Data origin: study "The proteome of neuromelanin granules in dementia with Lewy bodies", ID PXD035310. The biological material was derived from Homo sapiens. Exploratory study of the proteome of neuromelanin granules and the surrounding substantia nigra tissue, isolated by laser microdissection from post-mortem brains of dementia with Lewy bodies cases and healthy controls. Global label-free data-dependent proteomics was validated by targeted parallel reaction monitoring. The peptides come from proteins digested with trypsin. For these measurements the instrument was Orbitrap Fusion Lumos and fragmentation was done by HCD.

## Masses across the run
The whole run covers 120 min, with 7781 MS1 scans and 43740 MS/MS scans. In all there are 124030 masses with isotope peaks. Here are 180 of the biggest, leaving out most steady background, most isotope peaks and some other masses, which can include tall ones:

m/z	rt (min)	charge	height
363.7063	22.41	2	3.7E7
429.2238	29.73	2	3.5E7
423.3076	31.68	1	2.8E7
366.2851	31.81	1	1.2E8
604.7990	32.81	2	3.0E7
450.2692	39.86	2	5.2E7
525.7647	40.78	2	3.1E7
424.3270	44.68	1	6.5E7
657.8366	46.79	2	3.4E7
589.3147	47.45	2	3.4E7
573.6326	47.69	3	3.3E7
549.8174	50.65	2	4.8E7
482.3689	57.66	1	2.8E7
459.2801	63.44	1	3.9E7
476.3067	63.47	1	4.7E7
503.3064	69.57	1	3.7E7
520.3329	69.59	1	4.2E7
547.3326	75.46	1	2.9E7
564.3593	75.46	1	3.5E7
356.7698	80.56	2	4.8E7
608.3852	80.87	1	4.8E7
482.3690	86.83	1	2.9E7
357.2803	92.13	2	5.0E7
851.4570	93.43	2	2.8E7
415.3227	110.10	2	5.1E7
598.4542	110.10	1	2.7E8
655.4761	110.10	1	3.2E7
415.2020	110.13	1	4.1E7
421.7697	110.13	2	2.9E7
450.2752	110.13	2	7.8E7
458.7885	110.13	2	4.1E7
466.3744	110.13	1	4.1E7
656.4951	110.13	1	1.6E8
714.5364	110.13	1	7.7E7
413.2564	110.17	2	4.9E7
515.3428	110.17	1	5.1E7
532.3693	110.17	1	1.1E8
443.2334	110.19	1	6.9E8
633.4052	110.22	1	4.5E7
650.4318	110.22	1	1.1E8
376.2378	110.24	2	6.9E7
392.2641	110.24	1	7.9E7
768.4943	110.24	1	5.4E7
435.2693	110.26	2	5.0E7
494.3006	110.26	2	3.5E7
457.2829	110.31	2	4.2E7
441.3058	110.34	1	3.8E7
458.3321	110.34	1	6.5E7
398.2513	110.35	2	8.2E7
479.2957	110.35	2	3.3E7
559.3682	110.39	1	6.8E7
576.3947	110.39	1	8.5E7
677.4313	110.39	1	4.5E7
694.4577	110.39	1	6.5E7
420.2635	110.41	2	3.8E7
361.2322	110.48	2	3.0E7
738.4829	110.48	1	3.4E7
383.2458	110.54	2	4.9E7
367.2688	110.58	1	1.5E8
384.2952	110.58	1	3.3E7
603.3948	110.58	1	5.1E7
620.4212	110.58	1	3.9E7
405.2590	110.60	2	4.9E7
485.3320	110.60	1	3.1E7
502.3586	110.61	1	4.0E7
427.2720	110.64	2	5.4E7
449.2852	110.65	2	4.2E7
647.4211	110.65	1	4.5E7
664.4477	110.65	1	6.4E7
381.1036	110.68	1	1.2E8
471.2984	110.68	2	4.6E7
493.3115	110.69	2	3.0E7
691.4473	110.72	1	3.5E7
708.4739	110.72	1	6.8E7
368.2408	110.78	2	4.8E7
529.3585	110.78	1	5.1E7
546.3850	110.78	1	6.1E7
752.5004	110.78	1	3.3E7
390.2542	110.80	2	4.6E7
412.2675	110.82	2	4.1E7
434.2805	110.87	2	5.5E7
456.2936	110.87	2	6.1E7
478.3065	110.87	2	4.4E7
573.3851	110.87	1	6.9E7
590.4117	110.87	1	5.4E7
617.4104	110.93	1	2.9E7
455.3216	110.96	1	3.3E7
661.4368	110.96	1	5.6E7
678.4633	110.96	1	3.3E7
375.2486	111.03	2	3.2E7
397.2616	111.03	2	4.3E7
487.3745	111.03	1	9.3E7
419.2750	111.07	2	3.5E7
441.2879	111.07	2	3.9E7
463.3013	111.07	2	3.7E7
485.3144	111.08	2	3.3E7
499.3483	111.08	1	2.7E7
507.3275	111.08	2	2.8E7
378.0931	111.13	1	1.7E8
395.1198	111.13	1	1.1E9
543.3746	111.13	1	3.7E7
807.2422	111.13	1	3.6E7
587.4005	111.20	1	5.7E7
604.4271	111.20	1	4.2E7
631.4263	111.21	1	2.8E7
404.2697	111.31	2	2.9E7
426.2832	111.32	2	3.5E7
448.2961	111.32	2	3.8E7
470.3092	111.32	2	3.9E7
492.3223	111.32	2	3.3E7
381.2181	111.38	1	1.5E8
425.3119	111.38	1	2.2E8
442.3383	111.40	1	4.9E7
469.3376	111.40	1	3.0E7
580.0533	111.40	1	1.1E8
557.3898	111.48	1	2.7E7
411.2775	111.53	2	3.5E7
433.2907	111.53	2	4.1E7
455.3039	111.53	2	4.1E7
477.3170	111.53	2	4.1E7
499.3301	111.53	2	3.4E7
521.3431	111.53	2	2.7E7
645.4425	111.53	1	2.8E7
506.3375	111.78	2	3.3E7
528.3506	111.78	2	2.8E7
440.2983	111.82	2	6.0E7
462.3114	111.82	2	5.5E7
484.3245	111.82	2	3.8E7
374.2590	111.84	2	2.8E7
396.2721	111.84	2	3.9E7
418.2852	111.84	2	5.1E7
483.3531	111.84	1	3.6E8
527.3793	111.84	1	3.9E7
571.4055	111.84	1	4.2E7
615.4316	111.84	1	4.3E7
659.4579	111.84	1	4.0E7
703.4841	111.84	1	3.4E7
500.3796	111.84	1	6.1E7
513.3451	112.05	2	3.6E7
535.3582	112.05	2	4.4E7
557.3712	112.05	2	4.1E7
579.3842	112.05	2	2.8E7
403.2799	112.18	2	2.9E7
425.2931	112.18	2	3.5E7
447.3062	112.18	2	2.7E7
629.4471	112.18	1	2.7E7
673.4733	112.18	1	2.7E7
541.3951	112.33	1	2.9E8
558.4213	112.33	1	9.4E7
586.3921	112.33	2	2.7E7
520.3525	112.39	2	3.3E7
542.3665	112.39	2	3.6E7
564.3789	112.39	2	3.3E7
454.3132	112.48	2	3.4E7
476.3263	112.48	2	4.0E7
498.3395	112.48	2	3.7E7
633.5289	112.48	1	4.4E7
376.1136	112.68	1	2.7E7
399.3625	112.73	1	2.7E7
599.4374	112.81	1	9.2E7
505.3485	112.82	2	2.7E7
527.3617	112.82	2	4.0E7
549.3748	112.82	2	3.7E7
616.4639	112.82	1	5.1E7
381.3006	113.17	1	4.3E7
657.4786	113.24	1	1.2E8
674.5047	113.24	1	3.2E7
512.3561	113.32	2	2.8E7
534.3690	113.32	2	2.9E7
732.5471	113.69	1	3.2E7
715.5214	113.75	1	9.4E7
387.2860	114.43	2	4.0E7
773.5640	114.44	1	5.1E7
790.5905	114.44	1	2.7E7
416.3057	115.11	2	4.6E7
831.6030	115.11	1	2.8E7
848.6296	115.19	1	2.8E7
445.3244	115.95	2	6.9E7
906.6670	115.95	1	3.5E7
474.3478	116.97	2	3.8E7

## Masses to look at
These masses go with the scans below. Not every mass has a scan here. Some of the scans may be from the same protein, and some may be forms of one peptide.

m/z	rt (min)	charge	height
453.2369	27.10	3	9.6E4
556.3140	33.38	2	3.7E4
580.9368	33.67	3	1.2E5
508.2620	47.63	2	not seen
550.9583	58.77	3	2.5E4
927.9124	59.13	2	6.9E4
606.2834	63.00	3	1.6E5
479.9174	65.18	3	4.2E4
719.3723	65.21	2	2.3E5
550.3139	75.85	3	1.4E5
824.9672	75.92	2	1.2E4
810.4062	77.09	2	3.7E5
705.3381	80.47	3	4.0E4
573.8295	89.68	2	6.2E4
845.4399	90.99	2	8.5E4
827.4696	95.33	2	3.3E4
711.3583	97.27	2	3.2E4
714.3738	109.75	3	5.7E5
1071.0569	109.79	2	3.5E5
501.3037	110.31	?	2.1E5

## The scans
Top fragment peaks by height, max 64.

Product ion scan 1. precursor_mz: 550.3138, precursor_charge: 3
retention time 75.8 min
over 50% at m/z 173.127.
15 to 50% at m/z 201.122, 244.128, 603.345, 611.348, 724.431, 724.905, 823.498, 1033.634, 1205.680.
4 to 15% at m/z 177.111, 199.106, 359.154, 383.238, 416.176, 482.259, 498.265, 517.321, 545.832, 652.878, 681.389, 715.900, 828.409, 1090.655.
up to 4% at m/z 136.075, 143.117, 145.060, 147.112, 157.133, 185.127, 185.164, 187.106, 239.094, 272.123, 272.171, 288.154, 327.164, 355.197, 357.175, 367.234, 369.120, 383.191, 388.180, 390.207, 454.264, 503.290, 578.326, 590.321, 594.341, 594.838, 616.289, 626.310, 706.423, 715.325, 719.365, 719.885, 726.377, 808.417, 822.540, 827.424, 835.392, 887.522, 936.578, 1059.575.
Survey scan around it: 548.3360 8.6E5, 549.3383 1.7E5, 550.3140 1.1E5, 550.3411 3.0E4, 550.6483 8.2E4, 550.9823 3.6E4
Best hit: TVSGVN(deam)GPLVILDHVK (99%)
Labelled peaks: 173.127 is a2, 724.431 is y6, 724.905 is y14++, 201.122 is b2, 1205.680 is y11, 1033.634 is y9, 823.498 is y7, 603.345 is y11++, 244.128 is internal VSG, 611.348 is y5, 517.321 is y9++, 498.265 is y4, 715.900 is y14-H2O++, 1090.655 is y10, 652.878 is y12++, 545.832 is y10++, 383.238 is y3, 681.389 is y13++, 359.154 is internal SGVN(deam), 936.578 is y8, 288.154 is b3, 272.123 is internal GVN(deam), 616.289 is b7, 383.191 is internal N(deam)GPL, 147.112 is y1, 706.423 is y6-H2O, 594.838 is y11-H2O++ isotope, 808.417 is b9-H2O, 327.164 is b4-H2O, 594.341 is y11-H2O++, 145.060 is internal SG, 187.106 is internal VS, 367.234 is internal GPLV

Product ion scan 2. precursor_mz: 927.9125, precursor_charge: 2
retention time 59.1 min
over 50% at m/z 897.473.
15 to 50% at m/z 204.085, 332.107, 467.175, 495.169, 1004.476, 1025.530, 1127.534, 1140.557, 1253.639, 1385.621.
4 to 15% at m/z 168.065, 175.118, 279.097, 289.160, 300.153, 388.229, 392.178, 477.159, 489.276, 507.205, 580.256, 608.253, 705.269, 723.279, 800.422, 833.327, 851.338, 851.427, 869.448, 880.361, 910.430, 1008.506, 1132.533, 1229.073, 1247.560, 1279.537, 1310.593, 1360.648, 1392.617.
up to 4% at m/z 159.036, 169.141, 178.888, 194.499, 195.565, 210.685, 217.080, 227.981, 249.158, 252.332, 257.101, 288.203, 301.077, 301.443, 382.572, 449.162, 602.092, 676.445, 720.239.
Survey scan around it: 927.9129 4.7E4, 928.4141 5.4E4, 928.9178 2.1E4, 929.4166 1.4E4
Best hit: TDDYLDQP(ox)C(cam)LETVNR (70%)
Labelled peaks: 1004.476 is y8, 332.107 is b3, 495.169 is b4, 467.175 is a4, 1247.560 is y10, 489.276 is y4, 388.229 is y3, 289.160 is y2, 608.253 is b5, 723.279 is b6, 1132.533 is y9, 507.205 is internal DDYL, 851.338 is b7, 392.178 is internal DYL, 705.269 is b6-H2O, 175.118 is y1, 580.256 is a5, 1360.648 is y11, 477.159 is b4-H2O, 833.327 is b7-H2O, 217.080 is b2

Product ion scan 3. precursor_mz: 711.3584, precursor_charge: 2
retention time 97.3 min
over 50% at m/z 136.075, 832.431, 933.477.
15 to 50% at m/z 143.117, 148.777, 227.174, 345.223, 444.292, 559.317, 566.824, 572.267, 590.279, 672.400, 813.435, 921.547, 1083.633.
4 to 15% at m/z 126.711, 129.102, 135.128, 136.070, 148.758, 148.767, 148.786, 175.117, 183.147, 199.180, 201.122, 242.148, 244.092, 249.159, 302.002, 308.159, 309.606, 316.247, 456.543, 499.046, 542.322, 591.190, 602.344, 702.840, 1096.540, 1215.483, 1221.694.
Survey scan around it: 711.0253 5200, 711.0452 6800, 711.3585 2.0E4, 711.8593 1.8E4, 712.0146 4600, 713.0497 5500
Best hit: (pyro)-QTLYTC(cam)LDVGLR (99%)
Labelled peaks: 933.477 is y8, 832.431 is y7, 136.075 is Y immonium, 345.223 is y3, 559.317 is y5, 672.400 is y6, 444.292 is y4, 590.279 is b5, 572.267 is b5-H2O, 1096.540 is y9, 308.159 is b3-H2O, 175.117 is y1, 702.840 is prec-NH3++

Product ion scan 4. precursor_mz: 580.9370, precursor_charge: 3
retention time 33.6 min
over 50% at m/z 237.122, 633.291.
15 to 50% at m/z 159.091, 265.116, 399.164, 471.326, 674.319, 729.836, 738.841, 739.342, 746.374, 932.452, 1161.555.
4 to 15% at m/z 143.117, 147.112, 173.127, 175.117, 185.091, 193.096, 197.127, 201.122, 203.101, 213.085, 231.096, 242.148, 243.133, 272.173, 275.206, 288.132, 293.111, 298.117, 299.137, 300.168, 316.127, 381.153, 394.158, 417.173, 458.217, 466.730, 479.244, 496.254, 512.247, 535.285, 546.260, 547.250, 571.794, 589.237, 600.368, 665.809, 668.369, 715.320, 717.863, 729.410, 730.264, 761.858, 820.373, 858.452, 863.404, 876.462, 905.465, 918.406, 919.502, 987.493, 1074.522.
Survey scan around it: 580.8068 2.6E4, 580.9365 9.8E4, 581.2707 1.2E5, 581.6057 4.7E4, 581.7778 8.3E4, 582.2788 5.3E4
Best hit: TYEWSSEEEEPVKK (99%)
Labelled peaks: 237.122 is a2, 739.342 is y12++ isotope, 738.841 is y12++, 674.319 is y11++, 729.836 is y12-H2O++, 265.116 is b2, 159.091 is W immonium, 1161.555 is y10, 471.326 is y4, 820.373 is y13++, 1074.522 is y9, 858.452 is y7, 665.809 is y11-NH3++, 288.132 is internal EW-CO, 147.112 is y1, 987.493 is y8, 298.117 is internal EW-H2O, 275.206 is y2, 600.368 is y5, 729.410 is y6, 293.111 is internal YE, 394.158 is b3, 316.127 is internal EW, 547.250 is y13+++, 197.127 is internal PV

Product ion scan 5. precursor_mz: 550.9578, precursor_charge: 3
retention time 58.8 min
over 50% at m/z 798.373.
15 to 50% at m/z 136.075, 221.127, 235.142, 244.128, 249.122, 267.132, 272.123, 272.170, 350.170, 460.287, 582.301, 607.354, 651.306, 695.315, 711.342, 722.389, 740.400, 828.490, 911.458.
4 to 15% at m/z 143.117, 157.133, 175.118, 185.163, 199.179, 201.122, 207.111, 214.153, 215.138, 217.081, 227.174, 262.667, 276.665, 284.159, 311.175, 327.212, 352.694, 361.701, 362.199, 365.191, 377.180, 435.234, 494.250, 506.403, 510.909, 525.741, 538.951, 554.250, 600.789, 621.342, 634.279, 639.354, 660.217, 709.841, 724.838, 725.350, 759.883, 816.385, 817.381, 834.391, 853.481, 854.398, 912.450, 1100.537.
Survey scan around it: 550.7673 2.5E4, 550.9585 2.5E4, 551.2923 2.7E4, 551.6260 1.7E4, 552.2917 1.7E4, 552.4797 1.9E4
Best hit: (cam)-RIPQSTLSEFYPR (70%)
Labelled peaks: 798.373 is y6, 740.400 is b6, 582.301 is y4, 711.342 is y5, 722.389 is b6-H2O, 136.075 is Y immonium, 911.458 is y7, 272.170 is y2, 175.118 is y1, 327.212 is b2, 853.481 is b7, 621.342 is b5-H2O, 276.665 is b4++, 435.234 is y3, 361.701 is b6-H2O++, 639.354 is b5, 217.081 is internal SE, 201.122 is internal LS, 215.138 is internal TL, 311.175 is b5-H2O++

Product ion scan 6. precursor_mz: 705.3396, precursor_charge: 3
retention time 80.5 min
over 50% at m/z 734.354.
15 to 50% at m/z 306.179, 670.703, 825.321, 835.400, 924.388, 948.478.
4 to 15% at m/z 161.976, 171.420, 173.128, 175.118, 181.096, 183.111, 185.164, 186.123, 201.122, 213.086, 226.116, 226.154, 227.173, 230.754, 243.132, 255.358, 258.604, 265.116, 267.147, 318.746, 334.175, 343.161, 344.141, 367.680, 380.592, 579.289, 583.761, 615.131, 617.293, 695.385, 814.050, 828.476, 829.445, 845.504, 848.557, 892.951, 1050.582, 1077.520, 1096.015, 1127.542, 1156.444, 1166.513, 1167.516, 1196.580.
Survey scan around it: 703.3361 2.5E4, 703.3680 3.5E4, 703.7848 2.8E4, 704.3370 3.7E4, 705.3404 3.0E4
Best hit: GLYSSSDDVIELTPSNFNR (90%)
Labelled peaks: 734.354 is y6, 924.388 is b9, 835.400 is y7, 825.321 is b8, 948.478 is y8, 306.179 is a3, 1077.520 is y9, 243.132 is internal IE, 1167.516 is b11 isotope, 367.680 is y6++, 334.175 is b3, 1166.513 is b11, 175.118 is y1

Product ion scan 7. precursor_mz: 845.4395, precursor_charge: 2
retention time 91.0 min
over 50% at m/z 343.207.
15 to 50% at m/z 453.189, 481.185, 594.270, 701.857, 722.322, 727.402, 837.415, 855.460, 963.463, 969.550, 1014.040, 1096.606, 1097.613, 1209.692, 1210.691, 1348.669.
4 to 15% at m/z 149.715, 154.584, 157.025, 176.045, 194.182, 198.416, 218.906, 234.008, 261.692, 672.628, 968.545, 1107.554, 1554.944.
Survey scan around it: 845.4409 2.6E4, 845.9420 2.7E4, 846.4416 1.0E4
Best hit: C(pyrocam)SIHLQLQGLVDPAR (35%)
Labelled peaks: 343.207 is y3, 481.185 is b4, 594.270 is b5, 722.322 is b6, 1209.692 is y11, 1096.606 is y10, 855.460 is y8, 963.463 is b8, 453.189 is a4, 727.402 is y7, 968.545 is y9

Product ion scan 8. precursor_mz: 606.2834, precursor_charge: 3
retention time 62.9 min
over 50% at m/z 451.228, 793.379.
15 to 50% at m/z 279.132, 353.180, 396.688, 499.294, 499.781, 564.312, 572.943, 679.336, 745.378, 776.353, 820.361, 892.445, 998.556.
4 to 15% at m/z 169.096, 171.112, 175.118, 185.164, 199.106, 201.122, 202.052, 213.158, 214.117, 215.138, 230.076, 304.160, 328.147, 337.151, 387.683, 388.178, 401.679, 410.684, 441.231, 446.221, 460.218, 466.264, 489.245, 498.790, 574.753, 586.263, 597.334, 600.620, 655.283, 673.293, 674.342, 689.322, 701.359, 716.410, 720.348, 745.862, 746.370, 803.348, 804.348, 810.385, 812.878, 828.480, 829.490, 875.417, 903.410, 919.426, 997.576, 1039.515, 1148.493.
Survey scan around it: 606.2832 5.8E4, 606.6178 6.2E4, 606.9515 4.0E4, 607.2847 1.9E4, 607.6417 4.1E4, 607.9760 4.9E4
Best hit: unknown

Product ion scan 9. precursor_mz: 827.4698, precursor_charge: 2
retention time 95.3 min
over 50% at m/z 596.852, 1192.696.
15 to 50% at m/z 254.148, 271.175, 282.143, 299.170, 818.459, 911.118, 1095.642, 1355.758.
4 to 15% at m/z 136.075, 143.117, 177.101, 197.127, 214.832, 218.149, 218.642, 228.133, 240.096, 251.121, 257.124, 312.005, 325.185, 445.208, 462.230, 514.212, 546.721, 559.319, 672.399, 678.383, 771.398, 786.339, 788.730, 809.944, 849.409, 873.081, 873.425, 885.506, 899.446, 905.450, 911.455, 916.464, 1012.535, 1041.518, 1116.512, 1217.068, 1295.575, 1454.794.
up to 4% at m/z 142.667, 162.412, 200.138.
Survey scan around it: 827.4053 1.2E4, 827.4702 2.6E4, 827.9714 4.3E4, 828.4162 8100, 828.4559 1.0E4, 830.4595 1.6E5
Best hit: no reliable match

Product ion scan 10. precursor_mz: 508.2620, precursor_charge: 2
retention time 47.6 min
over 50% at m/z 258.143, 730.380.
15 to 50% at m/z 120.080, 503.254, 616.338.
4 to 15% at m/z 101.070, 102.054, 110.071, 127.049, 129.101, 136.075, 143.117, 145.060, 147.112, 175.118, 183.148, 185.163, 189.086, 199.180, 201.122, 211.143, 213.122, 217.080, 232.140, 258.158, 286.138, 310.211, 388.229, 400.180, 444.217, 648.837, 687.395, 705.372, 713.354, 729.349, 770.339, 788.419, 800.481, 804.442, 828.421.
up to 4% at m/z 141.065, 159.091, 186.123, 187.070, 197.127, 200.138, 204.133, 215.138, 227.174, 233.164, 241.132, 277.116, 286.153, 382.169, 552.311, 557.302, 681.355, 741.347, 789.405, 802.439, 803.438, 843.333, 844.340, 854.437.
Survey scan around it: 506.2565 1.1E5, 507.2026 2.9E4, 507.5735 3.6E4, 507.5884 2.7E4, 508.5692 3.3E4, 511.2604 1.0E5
Best hit: (cam)-DINLDVNR (50%) or D(cam)INLDVNR (15%)
The fragments leave the site open.
Labelled peaks, taking the likeliest candidate: 730.380 is y6, 258.143 is a2, 616.338 is y5, 503.254 is y4, 286.138 is b2, 388.229 is y3, 713.354 is y6-NH3, 175.118 is y1, 400.180 is b3, 145.060 is a1, 382.169 is b3-H2O

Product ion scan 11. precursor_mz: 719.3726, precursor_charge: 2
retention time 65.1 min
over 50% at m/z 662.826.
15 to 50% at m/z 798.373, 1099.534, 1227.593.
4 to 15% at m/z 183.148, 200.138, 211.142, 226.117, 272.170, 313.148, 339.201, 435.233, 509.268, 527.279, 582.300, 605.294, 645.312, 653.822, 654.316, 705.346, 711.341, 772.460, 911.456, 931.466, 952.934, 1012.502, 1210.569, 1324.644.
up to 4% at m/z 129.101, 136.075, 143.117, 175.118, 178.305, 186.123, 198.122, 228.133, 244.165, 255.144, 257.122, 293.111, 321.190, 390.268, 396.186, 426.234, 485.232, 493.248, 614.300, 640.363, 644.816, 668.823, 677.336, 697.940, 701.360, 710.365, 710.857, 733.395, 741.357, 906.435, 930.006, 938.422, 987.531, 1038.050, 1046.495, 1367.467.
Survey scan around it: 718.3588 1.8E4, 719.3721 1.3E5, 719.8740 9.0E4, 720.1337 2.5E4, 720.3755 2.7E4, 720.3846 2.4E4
Best hit: IPQSTLSEFYPR (99%)
Labelled peaks: 662.826 is y11++, 1099.534 is y9, 1227.593 is y10, 798.373 is y6, 911.456 is y7, 654.316 is y11-NH3++, 1012.502 is y8, 226.117 is internal PQ, 653.822 is y11-H2O++, 272.170 is y2, 605.294 is y10-H2O++, 211.142 is b2, 582.300 is y4, 183.148 is a2, 313.148 is internal PQS, 527.279 is b5, 1324.644 is y11, 711.341 is y5, 435.233 is y3, 1210.569 is y10-NH3, 339.201 is b3, 509.268 is b5-H2O, 614.300 is y10++, 198.122 is internal PQ-CO, 710.365 is prec-H2O++, 426.234 is b4, 710.857 is prec-NH3++, 175.118 is y1, 136.075 is Y immonium, 321.190 is b3-H2O, 640.363 is b6, 255.144 is y2-NH3

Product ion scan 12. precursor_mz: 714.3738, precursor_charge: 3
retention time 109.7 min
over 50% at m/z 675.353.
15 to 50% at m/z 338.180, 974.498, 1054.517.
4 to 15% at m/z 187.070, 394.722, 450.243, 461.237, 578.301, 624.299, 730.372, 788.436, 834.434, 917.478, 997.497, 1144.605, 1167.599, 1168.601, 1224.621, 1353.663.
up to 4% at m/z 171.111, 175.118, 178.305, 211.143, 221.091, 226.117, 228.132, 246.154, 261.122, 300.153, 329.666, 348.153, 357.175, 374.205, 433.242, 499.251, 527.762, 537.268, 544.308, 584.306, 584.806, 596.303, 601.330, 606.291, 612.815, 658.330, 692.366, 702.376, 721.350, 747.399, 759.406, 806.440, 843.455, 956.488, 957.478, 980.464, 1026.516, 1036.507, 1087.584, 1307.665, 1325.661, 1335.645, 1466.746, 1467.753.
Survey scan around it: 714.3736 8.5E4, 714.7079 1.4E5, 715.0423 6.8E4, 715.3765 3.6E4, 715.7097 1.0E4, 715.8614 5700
Best hit: SPYLYPLYGLGELPQGFAR (98%)
Labelled peaks: 675.353 is y6, 974.498 is y9, 1054.517 is b9, 338.180 is y6++, 1353.663 is b12, 788.436 is y7, 624.299 is b5, 834.434 is b7, 917.478 is y8, 450.243 is y4, 997.497 is b8, 187.070 is internal GE, 1168.601 is b10 isotope, 1167.599 is b10, 461.237 is b4, 1224.621 is b11, 1144.605 is y11, 578.301 is y5, 394.722 is y7++, 374.205 is internal PYL, 300.153 is internal LGE, 348.153 is b3, 596.303 is a5, 246.154 is y2, 226.117 is internal PQ, 658.330 is y6-NH3, 1036.507 is b9-H2O, 329.666 is y6-NH3++, 175.118 is y1, 1087.584 is y10, 537.268 is internal PYLY, 721.350 is b6, 433.242 is a4, 357.175 is internal GLGE, 171.111 is internal GL, 1307.665 is y12, 1026.516 is a9, 1335.645 is b12-H2O, 956.488 is y9-H2O, 544.308 is internal PLYGL, 1466.746 is b13, 228.132 is internal GLG, 806.440 is a7, 606.291 is b5-H2O, 261.122 is internal PY, 601.330 is internal PLYGLG, 1325.661 is a12, 211.143 is internal PL, 957.478 is y9-NH3, 221.091 is internal YG, 759.406 is y14++, 747.399 is internal PYLYPL

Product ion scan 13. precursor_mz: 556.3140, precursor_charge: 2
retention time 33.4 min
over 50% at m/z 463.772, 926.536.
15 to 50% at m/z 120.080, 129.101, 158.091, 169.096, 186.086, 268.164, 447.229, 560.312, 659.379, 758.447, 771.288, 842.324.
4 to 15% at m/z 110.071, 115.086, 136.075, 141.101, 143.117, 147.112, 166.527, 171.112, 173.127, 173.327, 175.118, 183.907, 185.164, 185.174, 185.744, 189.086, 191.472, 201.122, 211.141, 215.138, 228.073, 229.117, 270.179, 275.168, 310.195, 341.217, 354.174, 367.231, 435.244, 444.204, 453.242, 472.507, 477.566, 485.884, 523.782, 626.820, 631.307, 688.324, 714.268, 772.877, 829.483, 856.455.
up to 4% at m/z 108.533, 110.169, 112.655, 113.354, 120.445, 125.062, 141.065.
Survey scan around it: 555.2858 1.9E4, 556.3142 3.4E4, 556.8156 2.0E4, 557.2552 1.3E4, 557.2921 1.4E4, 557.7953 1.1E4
Best hit: (cam)-GAPAVVISQGR (70%)
Labelled peaks: 926.536 is y9, 463.772 is y9++, 158.091 is a2, 659.379 is y6, 758.447 is y7, 186.086 is b2, 169.096 is internal AP, 560.312 is y5, 268.164 is internal PAV, 447.229 is y4, 175.118 is y1, 270.179 is internal AVV, 829.483 is y8, 143.117 is internal AV-CO, 367.231 is internal PAVV, 141.101 is internal AP-CO, 171.112 is internal AV, 354.174 is b4, 201.122 is internal IS, 173.127 is internal IS-CO, 453.242 is b5

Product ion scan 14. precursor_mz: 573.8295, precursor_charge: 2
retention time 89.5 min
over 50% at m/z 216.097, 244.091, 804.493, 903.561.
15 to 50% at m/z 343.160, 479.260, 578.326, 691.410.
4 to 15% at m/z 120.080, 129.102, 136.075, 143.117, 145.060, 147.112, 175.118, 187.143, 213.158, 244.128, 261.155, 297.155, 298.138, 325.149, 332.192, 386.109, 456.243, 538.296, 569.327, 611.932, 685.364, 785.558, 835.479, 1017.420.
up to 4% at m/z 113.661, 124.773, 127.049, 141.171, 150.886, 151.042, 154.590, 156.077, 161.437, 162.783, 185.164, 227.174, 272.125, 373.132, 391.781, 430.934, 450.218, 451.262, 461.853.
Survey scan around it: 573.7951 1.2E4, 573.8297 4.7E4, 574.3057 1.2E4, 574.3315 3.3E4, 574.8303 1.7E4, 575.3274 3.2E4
Best hit: (cam)-DAVLLVFANK (60%) or D(cam)AVLLVFANK (10%)
The fragments leave the site open.
Labelled peaks, taking the likeliest candidate: 244.091 is b2, 804.493 is y7, 216.097 is a2, 903.561 is y8, 343.160 is b3, 691.410 is y6, 479.260 is y4, 578.326 is y5, 456.243 is b4, 120.080 is F immonium, 332.192 is y3, 129.102 is y1-H2O, 569.327 is b5, 261.155 is y2, 145.060 is a1, 213.158 is internal VL, 244.128 is y2-NH3, 325.149 is b3-H2O, 147.112 is y1, 185.164 is internal VL-CO, 227.174 is internal LL

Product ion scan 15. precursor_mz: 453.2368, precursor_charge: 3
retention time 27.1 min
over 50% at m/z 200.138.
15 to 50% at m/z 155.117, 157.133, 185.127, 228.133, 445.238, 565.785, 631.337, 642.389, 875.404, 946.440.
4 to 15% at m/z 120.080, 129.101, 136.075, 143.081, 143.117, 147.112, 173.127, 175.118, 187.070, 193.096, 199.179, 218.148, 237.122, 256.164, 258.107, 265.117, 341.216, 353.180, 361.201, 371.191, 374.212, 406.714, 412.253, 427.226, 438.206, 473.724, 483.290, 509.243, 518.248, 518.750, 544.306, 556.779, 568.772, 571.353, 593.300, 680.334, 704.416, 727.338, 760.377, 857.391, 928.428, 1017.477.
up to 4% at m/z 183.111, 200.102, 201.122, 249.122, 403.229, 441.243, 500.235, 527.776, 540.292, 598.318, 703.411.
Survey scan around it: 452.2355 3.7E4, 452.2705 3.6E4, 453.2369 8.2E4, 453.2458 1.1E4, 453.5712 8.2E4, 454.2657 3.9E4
Best hit: unassigned

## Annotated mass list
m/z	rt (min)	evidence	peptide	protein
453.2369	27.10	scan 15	unknown	-
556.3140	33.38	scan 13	(cam)-GAPAVVISQGR (uncertain)	DPYSL4, if the peptide is right
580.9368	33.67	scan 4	TYEWSSEEEEPVKK	ATL1
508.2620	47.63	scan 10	(cam)-DINLDVNR (uncertain)	VARS1, if the peptide is right
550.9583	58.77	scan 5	(cam)-RIPQSTLSEFYPR (uncertain)	ATP6V1B2, if the peptide is right
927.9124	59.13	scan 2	TDDYLDQP(ox)C(cam)LETVNR (uncertain)	GDI1, if the peptide is right
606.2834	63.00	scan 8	unknown	-
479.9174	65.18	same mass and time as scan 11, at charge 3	IPQSTLSEFYPR	ATP6V1B2
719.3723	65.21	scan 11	IPQSTLSEFYPR	ATP6V1B2
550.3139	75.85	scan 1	TVSGVN(deam)GPLVILDHVK	ATP6V1B2
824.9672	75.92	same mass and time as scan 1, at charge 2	TVSGVN(deam)GPLVILDHVK	ATP6V1B2
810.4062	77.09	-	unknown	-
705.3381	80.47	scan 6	GLYSSSDDVIELTPSNFNR	PDIA6
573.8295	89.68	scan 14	(cam)-DAVLLVFANK (uncertain)	ARF1 (or a close relative), if the peptide is right
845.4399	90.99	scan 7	C(pyrocam)SIHLQLQGLVDPAR (only a guess)	VARS1, if the peptide is right
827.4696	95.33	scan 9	unknown	-
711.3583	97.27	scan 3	(pyro)-QTLYTC(cam)LDVGLR	VARS1
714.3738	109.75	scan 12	SPYLYPLYGLGELPQGFAR	GDI1 (or a close relative)
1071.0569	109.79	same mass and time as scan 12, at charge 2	SPYLYPLYGLGELPQGFAR	GDI1 (or a close relative)
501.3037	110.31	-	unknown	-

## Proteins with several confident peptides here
- Scans 1 and 11: 2 peptides of V-type proton ATPase subunit B, brain isoform (ATP6V1B2, P21281). These scans cover residues 49-64 and 495-506 of its 511 residues. Scan 5 may belong here too.